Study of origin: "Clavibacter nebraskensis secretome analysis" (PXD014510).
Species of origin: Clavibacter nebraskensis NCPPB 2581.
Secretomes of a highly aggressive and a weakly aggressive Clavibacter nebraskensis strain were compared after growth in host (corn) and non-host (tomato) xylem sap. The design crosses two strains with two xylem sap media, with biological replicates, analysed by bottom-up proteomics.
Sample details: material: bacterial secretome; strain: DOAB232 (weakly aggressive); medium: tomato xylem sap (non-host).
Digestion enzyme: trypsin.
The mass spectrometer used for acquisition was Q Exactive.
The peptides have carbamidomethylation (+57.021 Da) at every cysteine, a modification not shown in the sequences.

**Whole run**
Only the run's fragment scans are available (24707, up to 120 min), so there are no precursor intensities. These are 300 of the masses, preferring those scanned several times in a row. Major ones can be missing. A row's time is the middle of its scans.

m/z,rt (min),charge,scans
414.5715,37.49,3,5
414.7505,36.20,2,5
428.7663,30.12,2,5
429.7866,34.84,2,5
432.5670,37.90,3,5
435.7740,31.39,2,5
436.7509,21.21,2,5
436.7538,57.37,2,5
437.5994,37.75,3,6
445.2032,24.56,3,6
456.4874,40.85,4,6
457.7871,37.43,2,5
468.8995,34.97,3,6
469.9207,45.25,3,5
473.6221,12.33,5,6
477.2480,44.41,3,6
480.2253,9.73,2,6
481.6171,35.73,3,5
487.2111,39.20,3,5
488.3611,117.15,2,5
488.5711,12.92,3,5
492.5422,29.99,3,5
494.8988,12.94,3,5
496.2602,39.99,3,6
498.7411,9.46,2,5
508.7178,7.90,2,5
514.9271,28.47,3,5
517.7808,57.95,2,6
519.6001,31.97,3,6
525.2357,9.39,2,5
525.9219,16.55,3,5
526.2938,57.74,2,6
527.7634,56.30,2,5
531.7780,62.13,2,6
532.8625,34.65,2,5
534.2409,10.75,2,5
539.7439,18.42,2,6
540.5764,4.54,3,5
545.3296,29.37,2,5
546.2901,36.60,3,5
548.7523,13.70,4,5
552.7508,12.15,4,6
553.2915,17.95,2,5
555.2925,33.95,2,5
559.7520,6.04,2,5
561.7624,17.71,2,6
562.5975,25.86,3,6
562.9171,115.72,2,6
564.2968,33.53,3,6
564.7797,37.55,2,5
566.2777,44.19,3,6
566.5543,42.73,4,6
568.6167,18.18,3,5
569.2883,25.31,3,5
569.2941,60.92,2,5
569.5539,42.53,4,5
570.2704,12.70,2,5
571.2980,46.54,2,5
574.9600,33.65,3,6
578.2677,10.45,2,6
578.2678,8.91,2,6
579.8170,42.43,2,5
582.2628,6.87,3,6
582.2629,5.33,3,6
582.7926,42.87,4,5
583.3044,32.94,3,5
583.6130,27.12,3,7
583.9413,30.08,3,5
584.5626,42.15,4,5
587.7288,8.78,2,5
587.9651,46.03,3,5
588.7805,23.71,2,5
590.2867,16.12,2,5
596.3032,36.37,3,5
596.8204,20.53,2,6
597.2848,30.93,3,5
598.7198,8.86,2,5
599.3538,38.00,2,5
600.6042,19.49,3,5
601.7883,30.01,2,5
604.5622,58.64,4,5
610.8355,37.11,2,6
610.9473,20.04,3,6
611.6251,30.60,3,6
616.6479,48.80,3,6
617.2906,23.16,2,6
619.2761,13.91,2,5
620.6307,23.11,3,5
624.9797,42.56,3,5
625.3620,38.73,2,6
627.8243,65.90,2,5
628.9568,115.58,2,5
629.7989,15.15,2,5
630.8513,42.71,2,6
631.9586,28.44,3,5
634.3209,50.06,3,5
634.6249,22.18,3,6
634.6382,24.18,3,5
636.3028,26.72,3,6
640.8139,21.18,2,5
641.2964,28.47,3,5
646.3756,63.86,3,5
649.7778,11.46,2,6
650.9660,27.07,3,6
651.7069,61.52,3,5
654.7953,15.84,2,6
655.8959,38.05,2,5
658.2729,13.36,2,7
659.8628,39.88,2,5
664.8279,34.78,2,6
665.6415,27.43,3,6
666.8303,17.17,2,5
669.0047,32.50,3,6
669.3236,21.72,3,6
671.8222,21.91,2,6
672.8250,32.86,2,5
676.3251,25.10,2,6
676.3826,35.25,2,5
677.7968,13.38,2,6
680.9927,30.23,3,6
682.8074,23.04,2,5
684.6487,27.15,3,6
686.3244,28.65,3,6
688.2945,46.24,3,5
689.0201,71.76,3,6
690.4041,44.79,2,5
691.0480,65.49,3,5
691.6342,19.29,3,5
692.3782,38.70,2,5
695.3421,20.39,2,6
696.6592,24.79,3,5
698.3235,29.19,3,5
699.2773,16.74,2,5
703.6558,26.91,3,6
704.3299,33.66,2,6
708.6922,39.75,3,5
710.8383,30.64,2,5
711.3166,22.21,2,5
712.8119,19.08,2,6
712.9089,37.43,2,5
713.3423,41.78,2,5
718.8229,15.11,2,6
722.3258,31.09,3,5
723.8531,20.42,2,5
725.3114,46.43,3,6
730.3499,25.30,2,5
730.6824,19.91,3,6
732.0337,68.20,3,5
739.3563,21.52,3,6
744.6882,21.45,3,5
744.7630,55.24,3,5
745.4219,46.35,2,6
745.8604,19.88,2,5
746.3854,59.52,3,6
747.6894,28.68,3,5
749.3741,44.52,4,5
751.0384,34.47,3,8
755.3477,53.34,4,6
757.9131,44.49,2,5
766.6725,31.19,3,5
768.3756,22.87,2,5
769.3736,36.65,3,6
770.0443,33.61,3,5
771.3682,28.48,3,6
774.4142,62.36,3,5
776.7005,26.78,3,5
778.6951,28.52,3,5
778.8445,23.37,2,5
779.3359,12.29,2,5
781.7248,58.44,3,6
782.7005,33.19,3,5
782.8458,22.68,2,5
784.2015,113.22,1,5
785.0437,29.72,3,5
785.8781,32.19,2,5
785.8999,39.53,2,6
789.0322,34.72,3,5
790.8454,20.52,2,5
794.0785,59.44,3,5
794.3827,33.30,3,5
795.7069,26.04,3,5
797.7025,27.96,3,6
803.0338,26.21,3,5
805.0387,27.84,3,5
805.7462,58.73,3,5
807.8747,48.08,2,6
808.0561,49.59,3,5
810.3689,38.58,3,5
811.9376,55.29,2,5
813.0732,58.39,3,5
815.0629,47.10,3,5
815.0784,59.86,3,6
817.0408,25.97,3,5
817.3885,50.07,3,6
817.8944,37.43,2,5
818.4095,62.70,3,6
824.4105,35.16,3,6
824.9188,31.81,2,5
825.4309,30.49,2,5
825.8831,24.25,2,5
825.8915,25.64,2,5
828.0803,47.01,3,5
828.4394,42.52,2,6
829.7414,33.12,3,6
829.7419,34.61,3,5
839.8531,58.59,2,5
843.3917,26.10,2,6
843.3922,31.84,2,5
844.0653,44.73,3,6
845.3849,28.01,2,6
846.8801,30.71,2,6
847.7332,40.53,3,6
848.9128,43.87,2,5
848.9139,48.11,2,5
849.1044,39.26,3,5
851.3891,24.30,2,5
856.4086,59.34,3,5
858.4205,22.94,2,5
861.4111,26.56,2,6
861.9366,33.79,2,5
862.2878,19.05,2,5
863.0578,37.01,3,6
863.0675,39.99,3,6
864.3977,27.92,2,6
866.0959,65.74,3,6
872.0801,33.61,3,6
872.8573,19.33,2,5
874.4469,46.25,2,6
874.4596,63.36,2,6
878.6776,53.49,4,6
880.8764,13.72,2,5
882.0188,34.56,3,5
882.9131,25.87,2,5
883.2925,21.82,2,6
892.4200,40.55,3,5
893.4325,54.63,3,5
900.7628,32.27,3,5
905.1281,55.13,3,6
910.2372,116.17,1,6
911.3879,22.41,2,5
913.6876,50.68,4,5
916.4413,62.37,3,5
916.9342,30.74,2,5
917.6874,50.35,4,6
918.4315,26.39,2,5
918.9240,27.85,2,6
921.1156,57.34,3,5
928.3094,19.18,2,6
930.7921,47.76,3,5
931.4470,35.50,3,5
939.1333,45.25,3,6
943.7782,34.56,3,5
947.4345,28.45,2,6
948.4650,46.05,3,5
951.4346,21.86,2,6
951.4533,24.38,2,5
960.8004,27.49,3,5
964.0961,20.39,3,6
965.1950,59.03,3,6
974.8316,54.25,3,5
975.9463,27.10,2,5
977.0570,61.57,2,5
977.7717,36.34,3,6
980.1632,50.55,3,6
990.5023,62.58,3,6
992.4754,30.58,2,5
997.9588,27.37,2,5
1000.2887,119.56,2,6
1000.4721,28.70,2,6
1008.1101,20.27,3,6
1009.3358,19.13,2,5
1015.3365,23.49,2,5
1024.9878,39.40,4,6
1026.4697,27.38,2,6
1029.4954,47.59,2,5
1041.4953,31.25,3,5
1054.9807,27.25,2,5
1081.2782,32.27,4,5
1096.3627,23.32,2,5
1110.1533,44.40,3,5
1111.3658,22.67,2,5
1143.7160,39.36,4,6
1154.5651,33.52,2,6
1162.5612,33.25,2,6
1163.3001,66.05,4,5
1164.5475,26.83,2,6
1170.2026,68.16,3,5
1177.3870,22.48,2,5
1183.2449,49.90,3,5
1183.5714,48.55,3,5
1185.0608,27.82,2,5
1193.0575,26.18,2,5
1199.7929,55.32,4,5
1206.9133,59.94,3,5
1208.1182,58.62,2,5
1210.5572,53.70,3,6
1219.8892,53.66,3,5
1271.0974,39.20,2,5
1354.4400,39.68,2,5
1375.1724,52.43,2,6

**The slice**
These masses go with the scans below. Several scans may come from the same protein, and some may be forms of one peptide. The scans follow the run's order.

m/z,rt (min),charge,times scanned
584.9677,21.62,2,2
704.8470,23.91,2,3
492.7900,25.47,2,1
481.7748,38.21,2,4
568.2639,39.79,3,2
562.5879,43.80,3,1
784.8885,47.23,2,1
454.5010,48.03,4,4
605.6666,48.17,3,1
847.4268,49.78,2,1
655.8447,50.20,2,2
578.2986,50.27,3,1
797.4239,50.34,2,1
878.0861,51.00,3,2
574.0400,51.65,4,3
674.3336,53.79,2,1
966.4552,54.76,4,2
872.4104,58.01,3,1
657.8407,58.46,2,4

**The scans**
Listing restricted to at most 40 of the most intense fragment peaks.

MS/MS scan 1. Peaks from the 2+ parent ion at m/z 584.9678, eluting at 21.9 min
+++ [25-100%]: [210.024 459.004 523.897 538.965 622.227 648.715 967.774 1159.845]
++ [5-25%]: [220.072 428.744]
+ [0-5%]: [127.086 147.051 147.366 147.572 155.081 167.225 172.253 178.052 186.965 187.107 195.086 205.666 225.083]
Marked peaks: no assignments
Likeliest peptide: none found

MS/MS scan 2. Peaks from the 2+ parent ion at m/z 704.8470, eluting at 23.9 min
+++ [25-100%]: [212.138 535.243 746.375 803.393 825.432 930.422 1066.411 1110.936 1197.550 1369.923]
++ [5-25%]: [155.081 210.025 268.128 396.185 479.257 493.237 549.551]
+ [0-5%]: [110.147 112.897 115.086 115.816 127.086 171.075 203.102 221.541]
Marked peaks: no assignments
Likeliest peptide: none found

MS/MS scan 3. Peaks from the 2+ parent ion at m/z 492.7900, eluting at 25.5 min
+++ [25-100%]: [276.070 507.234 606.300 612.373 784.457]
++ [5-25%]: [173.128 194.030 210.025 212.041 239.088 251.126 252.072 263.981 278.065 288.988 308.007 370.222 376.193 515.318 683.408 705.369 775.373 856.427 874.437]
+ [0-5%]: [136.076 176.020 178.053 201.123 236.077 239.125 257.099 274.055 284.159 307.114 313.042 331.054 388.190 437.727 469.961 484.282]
Marked peaks: 515.318 y5, 612.373 y6 +P, 683.408 y7 +A, 784.457 y8 +T, 201.123 b2 +TV, 284.159 b3-18, 173.128 a2, 484.282 precursor-17^2
Likeliest peptide: TVTAPPGLTK (high)
Protein: Conserved secreted protein (CMN_02443, A0AAI8ZK09)

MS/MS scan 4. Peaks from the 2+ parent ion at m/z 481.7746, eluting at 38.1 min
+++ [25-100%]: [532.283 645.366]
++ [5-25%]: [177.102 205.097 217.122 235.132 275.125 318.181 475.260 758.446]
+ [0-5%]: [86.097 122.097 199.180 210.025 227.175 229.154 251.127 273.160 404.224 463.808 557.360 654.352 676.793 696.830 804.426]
Marked peaks: 404.224 y4, 475.260 y5 +A, 532.283 y6 +G, 645.366 y7 +I, 758.446 y8 +L, 205.097 b2 +GF, 318.181 b3 +L, 177.102 a2, 199.180 LI-28 internal, 227.175 LI internal, 86.097 L/I immonium
Likeliest peptide: GFLIGATAGR (very high)
Protein: Pyruvate dehydrogenase E1 component (aceE, A0AAI9EKC6)

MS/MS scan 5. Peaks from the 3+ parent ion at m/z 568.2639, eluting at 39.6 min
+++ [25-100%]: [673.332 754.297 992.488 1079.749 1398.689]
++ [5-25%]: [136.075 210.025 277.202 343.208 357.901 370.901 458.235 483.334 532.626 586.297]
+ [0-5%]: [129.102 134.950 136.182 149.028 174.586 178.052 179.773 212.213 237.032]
Marked peaks: 343.208 y3 +APR, 458.235 y4 +D, 586.297 y5 +Q, 673.332 y6 +S, 754.297 b6, 136.075 Y immonium
Likeliest peptide: QGHNWMLYSQDAPR (high)
Protein: Uncharacterized protein (CMN_02215, A0AAI9EJU1)

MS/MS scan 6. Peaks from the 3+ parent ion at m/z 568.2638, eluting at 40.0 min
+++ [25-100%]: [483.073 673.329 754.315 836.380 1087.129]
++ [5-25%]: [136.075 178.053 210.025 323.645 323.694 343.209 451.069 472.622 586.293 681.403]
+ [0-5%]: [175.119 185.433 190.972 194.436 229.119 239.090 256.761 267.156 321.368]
Same precursor as scan 5 and at about the same time. Shared peaks include that scan's b6, y3, y5 and y6.
Marked peaks: 175.119 y1 +R, 343.209 y3 +AP, 586.293 y5 +QD, 673.329 y6 +S, 836.380 y7 +Y, 754.315 b6, 136.075 Y immonium
Likeliest peptide: QGHNWMLYSQDAPR (high)
Protein: Uncharacterized protein (CMN_02215, A0AAI9EJU1)

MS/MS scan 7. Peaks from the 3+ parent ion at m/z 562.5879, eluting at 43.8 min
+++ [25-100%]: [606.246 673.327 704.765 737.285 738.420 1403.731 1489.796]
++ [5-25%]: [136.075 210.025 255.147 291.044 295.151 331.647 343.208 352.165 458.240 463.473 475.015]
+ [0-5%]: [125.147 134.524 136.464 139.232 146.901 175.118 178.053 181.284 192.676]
Compared with scan 6, the neutral mass is about 17.03 Da lighter. The peaks in common include that scan's y1, y3 and y6. Shifted by that mass: that scan's b6 to 737.285.
Marked peaks: 175.118 y1 +R, 343.208 y3 +AP, 458.240 y4 +D, 673.327 y6 +SQ, 606.246 b5, 737.285 b6 +M, 255.147 y2-17, 136.075 Y immonium
Likeliest peptide: (pyro)-QGHNWMLYSQDAPR (high)
Protein: Uncharacterized protein (CMN_02215, A0AAI9EJU1)

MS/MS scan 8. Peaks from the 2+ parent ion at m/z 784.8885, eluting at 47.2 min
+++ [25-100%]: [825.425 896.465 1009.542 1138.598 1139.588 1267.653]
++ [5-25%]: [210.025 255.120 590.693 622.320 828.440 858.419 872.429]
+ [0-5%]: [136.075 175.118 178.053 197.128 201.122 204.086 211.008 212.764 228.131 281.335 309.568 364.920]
Marked peaks: 175.118 y1 +R, 825.425 y7, 896.465 y8 +A, 1009.542 y9 +I, 1138.598 y10 +E
Likeliest peptide: GSGTQEIATTMAFVR (high)
Protein: Pyruvate dehydrogenase E1 component (aceE, A0AAI9EKC6)

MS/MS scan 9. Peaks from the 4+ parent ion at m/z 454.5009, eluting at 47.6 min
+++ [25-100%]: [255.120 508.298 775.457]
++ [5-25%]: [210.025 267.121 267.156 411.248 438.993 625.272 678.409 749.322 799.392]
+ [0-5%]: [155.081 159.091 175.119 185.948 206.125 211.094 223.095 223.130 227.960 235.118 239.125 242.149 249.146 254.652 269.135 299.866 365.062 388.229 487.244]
Marked peaks: 175.119 y1 +R, 411.248 y3 +HV, 206.125 y3^2, 508.298 y4 +P, 254.652 y4^2, 678.409 y6 +GL, 775.457 y7 +P, 388.229 y7^2, 242.149 b2 +IQ, 155.081 PG internal, 235.118 PH internal, 159.091 W immonium
Likeliest peptide: IQFQTHWVPGLPHVR (high)
Protein: Uncharacterized protein (CMN_02215, A0AAI9EJU1)

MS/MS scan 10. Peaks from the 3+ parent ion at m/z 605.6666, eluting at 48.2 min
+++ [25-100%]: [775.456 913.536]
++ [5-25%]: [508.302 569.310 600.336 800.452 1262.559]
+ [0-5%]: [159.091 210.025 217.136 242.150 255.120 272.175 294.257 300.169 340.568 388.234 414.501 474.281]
The same neutral mass as scan 9, at another charge. Recurring here: scan 9's b2, y4, y7 and y7^2.
Marked peaks: 508.302 y4, 775.456 y7 +PGL, 388.234 y7^2, 242.150 b2 +IQ, 159.091 W immonium
Likeliest peptide: IQFQTHWVPGLPHVR (low)
Protein: Uncharacterized protein (CMN_02215, A0AAI9EJU1), if the peptide is right

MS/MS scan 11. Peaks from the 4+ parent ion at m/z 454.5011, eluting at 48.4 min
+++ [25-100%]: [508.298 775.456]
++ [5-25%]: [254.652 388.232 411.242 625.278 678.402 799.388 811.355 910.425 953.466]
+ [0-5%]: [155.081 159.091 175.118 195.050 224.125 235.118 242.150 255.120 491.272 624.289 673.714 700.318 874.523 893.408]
The same precursor as scan 9. Recurring here: that scan's b2, y1, y3, y4, y4^2, y6, y7 and y7^2.
Marked peaks: 175.118 y1 +R, 411.242 y3 +HV, 508.298 y4 +P, 254.652 y4^2, 678.402 y6 +GL, 775.456 y7 +P, 388.232 y7^2, 874.523 y8 +V, 242.150 b2 +IQ, 491.272 y4-17, 155.081 PG internal, 235.118 PH internal, 159.091 W immonium
Likeliest peptide: IQFQTHWVPGLPHVR (very high)
Protein: Uncharacterized protein (CMN_02215, A0AAI9EJU1)

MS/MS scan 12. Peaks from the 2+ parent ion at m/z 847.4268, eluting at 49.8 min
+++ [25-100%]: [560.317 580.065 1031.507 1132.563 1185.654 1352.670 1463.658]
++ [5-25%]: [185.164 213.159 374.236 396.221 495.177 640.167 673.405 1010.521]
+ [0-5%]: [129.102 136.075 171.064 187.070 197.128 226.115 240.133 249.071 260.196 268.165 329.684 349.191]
Marked peaks: 260.196 y2 +LK, 374.236 y3 +N, 560.317 y4 +W, 673.405 y5 +I, 1031.507 y8 +DDQ, 1132.563 y9 +T, 1352.670 y11 +GY, 213.159 b2 +LV, 129.102 y1-18, 1463.658 y12-18, 185.164 a2, 187.070 EG internal, 136.075 Y immonium
Likeliest peptide: LVEGYTDDQIWNLK (very high)
Protein: Pyruvate dehydrogenase E1 component (aceE, A0AAI9EKC6)

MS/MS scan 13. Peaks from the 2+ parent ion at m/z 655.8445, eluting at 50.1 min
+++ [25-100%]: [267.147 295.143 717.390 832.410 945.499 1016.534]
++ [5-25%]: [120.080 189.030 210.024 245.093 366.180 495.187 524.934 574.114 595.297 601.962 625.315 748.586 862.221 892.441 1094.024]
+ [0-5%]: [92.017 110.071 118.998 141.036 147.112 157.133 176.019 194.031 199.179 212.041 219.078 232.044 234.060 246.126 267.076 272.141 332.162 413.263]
Marked peaks: 147.112 y1 +K, 717.390 y7, 832.410 y8 +D, 945.499 y9 +I, 1016.534 y10 +A, 295.143 b2 +FF, 366.180 b3 +A, 267.147 a2, 219.078 SM internal, 120.080 F immonium
Likeliest peptide: FFAIDGPSMVVK (high)
Protein: Pyruvate dehydrogenase E1 component (aceE, A0AAI9EKC6)

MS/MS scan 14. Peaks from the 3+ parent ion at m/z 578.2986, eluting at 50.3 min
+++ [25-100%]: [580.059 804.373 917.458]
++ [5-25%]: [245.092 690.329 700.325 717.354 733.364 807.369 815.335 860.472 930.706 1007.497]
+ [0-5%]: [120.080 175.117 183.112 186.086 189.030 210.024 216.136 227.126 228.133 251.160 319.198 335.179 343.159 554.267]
Marked peaks: 175.117 y1 +R, 690.329 y5, 804.373 y6 +N, 917.458 y7 +I, 343.159 b3 +LDN, 717.354 b6 +LNF, 700.325 b6-17, 228.133 NL internal, 120.080 F immonium
Likeliest peptide: LDNLNFVINCNLQR (high)
Protein: Pyruvate dehydrogenase E1 component (aceE, A0AAI9EKC6)

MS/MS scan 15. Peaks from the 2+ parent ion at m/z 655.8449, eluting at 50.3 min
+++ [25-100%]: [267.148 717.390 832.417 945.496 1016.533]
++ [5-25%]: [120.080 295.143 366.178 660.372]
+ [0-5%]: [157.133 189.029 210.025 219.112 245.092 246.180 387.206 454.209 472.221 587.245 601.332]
Same precursor as scan 13 and at about the same time. The peaks in common include that scan's b2, b3, y7, y8, y9 and y10.
Marked peaks: 246.180 y2 +VK, 660.372 y6, 717.390 y7 +G, 832.417 y8 +D, 945.496 y9 +I, 1016.533 y10 +A, 295.143 b2 +FF, 366.178 b3 +A, 267.148 a2, 219.112 FA internal, 120.080 F immonium
Likeliest peptide: FFAIDGPSMVVK (very high)
Protein: Pyruvate dehydrogenase E1 component (aceE, A0AAI9EKC6)

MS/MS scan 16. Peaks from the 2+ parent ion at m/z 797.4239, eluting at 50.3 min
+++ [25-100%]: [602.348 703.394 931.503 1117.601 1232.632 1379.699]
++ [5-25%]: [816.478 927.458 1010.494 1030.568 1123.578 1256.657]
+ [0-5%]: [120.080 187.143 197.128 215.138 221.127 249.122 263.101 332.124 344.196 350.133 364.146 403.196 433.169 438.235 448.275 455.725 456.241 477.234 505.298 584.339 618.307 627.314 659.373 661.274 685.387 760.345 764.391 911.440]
Marked peaks: 448.275 y4, 505.298 y5 +G, 602.348 y6 +P, 703.394 y7 +T, 816.478 y8 +L, 931.503 y9 +D, 1030.568 y10 +V, 1117.601 y11 +S, 1232.632 y12 +D, 1379.699 y13 +F, 215.138 b2 +IT, 477.234 b4 +FD, 584.339 y6-18, 685.387 y7-18, 197.128 b2-18, 344.196 b3-18, 760.345 b7-18, 187.143 a2, 221.127 TF-28 internal, 249.122 TF internal, 263.101 FD internal, 332.124 FDS-18 internal, 350.133 FDS internal, 364.146 TFD internal, 456.241 PGSLT internal, 120.080 F immonium
Likeliest peptide: ITFDSVDLTPGSLTK (very high)
Protein: Conserved secreted protein (CMN_02443, A0AAI8ZK09)

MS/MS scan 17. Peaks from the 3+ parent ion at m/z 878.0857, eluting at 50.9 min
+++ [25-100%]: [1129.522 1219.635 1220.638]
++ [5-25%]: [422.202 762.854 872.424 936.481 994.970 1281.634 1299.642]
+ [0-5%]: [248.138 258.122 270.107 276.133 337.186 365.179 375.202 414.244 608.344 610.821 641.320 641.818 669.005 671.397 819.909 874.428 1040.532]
Marked peaks: 414.244 y4, 671.397 y6 +TR, 1281.634 y12, 641.320 y12^2, 762.854 y15^2 +GAD, 994.970 y19^2, 1129.522 y22^2 +PGD, 276.133 b2 +QF, 375.202 b3 +V, 258.122 b2-18, 248.138 a2, 270.107 PGD internal
Likeliest peptide: QFVPGDYSTLGADGFGFSDTRPAAR (high)
Protein: Pyruvate dehydrogenase E1 component (aceE, A0AAI9EKC6)

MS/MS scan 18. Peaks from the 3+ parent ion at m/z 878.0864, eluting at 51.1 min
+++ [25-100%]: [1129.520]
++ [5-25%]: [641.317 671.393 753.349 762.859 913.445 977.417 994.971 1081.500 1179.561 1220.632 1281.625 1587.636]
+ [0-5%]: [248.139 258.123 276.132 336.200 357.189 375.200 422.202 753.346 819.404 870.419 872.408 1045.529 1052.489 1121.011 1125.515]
Same precursor as scan 17 and at about the same time. Recurring here: scan 17's b2, b3, y6, y12, y12^2, y15^2, y19^2 and y22^2.
Marked peaks: 671.393 y6, 336.200 y6^2, 1281.625 y12, 641.317 y12^2, 762.859 y15^2 +GAD, 819.404 y16^2 +L, 913.445 y18^2 +ST, 994.971 y19^2 +Y, 1052.489 y20^2 +D, 1129.520 y22^2 +PG, 753.349 y22^3, 276.132 b2 +QF, 375.200 b3 +V, 1121.011 y22-17^2, 258.123 b2-18, 357.189 b3-18, 248.139 a2, 872.408 precursor-17^3
Likeliest peptide: QFVPGDYSTLGADGFGFSDTRPAAR (high)
Protein: Pyruvate dehydrogenase E1 component (aceE, A0AAI9EKC6)

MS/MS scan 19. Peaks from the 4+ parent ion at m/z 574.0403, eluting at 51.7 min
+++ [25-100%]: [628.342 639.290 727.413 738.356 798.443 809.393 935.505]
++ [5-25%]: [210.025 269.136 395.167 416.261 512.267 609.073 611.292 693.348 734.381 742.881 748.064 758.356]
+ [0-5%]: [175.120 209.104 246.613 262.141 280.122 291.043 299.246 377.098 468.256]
Marked peaks: 175.120 y1 +R, 416.261 y3 +QI, 628.342 y5 +PD, 727.413 y6 +V, 798.443 y7 +A, 935.505 y8 +H, 468.256 y8^2, 693.348 y12^2, 742.881 y13^2 +V, 209.104 b2 +HA, 395.167 b4 +EG, 246.613 b5^2 +P, 639.290 b6 +F, 738.356 b7 +V, 809.393 b8 +A, 611.292 a6
Likeliest peptide: HAEGPFVAVTDFSHAVPDQIR (very high)
Protein: Pyruvate dehydrogenase E1 component (aceE, A0AAI9EKC6)

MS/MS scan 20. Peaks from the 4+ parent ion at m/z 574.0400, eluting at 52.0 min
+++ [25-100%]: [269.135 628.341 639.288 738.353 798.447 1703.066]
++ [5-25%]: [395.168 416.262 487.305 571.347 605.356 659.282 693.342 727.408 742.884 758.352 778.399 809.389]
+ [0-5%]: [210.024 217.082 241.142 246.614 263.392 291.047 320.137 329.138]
Same precursor as scan 19 and at about the same time. Recurring here: scan 19's b7, b8, y3, y5, y6, y7, y12^2 and y13^2.
Marked peaks: 416.262 y3 +QIR, 628.341 y5 +PD, 727.408 y6 +V, 798.447 y7 +A, 693.342 y12^2, 742.884 y13^2 +V, 778.399 y14^2 +A, 395.168 b4, 246.614 b5^2 +P, 639.288 b6 +F, 738.353 b7 +V, 809.389 b8 +A, 320.137 b3-18, 217.082 TD internal
Likeliest peptide: HAEGPFVAVTDFSHAVPDQIR (very high)
Protein: Pyruvate dehydrogenase E1 component (aceE, A0AAI9EKC6)

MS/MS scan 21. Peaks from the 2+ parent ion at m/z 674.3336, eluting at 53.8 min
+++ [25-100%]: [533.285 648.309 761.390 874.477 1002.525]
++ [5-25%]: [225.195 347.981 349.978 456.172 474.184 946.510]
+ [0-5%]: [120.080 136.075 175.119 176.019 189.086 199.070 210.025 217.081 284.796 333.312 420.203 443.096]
Marked peaks: 175.119 y1 +R, 420.203 y3 +MN, 533.285 y4 +L, 648.309 y5 +D, 761.390 y6 +L, 874.477 y7 +L, 1002.525 y9 +GA, 217.081 b2 +DT, 474.184 b5 +EGA, 199.070 b2-18, 456.172 b5-18, 189.086 a2
Likeliest peptide: DTEGALLDLMNR (very high)
Protein: Pyruvate dehydrogenase E1 component (aceE, A0AAI9EKC6)

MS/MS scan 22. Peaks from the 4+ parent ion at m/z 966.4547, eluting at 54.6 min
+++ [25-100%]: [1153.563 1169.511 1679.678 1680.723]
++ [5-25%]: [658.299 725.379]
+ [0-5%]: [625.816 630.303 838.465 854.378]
Marked peaks: 854.378 y6, 725.379 b7, 838.465 b8 +L, 1153.563 b11 +EAD
Likeliest peptide: VPITDAQLEADPYLPPYYHPGQDDEAIQYMQER (low)
Protein: Pyruvate dehydrogenase E1 component (aceE, A0AAI9EKC6), if the peptide is right

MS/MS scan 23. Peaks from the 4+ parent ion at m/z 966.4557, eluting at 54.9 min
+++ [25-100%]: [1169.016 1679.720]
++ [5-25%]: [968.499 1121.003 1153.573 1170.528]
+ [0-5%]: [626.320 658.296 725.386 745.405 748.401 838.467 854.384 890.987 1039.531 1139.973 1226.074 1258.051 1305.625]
Marked peaks: 854.384 y6, 1679.720 y14, 1169.016 y19^2, 725.386 b7, 838.467 b8 +L, 1153.573 b11 +EAD, 658.296 PPYYH internal
Likeliest peptide: VPITDAQLEADPYLPPYYHPGQDDEAIQYMQER (low)
Protein: Pyruvate dehydrogenase E1 component (aceE, A0AAI9EKC6), if the peptide is right

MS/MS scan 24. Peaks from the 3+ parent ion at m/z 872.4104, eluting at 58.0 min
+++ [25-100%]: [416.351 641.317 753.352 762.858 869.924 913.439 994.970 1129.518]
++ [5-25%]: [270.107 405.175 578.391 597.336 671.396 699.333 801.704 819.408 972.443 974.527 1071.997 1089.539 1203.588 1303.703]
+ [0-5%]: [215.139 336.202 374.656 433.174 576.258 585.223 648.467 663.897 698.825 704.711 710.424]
Relative to scan 17, this peptide measures about 17.03 Da lighter. Shared peaks include scan 17's y6, y12^2, y15^2, y19^2 and y22^2.
Marked peaks: 671.396 y6, 336.202 y6^2, 641.317 y12^2, 698.825 y13^2 +D, 762.858 y15^2 +GA, 819.408 y16^2 +L, 869.924 y17^2 +T, 913.439 y18^2 +S, 994.970 y19^2 +Y, 1129.518 y22^2 +PGD, 753.352 y22^3, 1071.997 y21-18^2, 215.139 TL internal, 270.107 PGD internal
Likeliest peptide: (pyro)-QFVPGDYSTLGADGFGFSDTRPAAR (high)
Protein: Pyruvate dehydrogenase E1 component (aceE, A0AAI9EKC6)

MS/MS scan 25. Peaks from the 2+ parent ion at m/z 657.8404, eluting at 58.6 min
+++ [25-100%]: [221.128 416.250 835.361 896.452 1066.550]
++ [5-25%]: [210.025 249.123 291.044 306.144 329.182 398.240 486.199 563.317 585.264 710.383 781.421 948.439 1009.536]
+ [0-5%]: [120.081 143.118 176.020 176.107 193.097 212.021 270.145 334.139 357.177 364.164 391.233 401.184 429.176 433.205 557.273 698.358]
Marked peaks: 416.250 y4, 563.317 y5 +F, 710.383 y6 +F, 781.421 y7 +A, 896.452 y8 +D, 1009.536 y9 +I, 1066.550 y10 +G, 249.123 b2 +TF, 306.144 b3 +G, 398.240 y4-18, 221.128 a2, 270.145 PTA internal, 334.139 DAF internal, 357.177 GIDA internal, 433.205 FGID internal, 120.081 F immonium
Likeliest peptide: TFGIDAFFPTAK (very high)
Protein: Pyruvate dehydrogenase E1 component (aceE, A0AAI9EKC6)

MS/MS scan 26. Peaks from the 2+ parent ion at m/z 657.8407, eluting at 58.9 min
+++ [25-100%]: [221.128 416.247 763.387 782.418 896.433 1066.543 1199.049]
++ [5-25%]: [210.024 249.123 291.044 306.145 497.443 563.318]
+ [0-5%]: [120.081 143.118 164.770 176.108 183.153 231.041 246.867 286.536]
The same precursor as scan 25 and at about the same time. Recurring here: scan 25's b2, b3, y4, y5, y8 and y10.
Marked peaks: 416.247 y4, 563.318 y5 +F, 896.433 y8 +DAF, 1066.543 y10 +GI, 249.123 b2 +TF, 306.145 b3 +G, 221.128 a2, 120.081 F immonium
Likeliest peptide: TFGIDAFFPTAK (high)
Protein: Pyruvate dehydrogenase E1 component (aceE, A0AAI9EKC6)

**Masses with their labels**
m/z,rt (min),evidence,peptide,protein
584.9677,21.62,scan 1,unknown,-
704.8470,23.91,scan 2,unknown,-
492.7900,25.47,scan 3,TVTAPPGLTK,Conserved secreted protein (A0AAI8ZK09)
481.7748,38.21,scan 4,GFLIGATAGR,aceE
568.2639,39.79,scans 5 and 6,QGHNWMLYSQDAPR,Uncharacterized protein (A0AAI9EJU1)
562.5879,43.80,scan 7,(pyro)-QGHNWMLYSQDAPR,Uncharacterized protein (A0AAI9EJU1)
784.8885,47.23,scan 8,GSGTQEIATTMAFVR,aceE
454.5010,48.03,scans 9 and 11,IQFQTHWVPGLPHVR,Uncharacterized protein (A0AAI9EJU1)
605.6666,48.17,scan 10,IQFQTHWVPGLPHVR (uncertain),"Uncharacterized protein (A0AAI9EJU1), if the peptide is right"
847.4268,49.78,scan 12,LVEGYTDDQIWNLK,aceE
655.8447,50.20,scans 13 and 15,FFAIDGPSMVVK,aceE
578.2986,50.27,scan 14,LDNLNFVINCNLQR,aceE
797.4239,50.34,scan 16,ITFDSVDLTPGSLTK,Conserved secreted protein (A0AAI8ZK09)
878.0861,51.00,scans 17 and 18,QFVPGDYSTLGADGFGFSDTRPAAR,aceE
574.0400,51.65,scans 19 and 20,HAEGPFVAVTDFSHAVPDQIR,aceE
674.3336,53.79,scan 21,DTEGALLDLMNR,aceE
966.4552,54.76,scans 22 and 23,VPITDAQLEADPYLPPYYHPGQDDEAIQYMQER (uncertain),"aceE, if the peptide is right"
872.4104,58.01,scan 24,(pyro)-QFVPGDYSTLGADGFGFSDTRPAAR,aceE
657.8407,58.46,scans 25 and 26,TFGIDAFFPTAK,aceE

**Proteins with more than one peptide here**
- Scans 3 and 16: 2 peptides of Conserved secreted protein (CMN_02443, A0AAI8ZK09). These scans cover residues 97-106 and 115-129 of its 188 residues.
- Scans 4, 8, 12, 13, 14, 15, 17, 18, 19, 20, 21, 24, 25 and 26: 9 peptides of Pyruvate dehydrogenase E1 component (aceE, A0AAI9EKC6). These scans cover residues 269-282, 324-335, 366-379, 509-523, 548-559, 644-653, 820-865 and 867-878 of its 918 residues. Scans 22 and 23 may belong here too.
- Scans 5, 6, 7, 9 and 11: 2 peptides of Uncharacterized protein (CMN_02215, A0AAI9EJU1). These scans cover residues 66-80 and 149-162 of its 165 residues. Scan 10 may belong here too.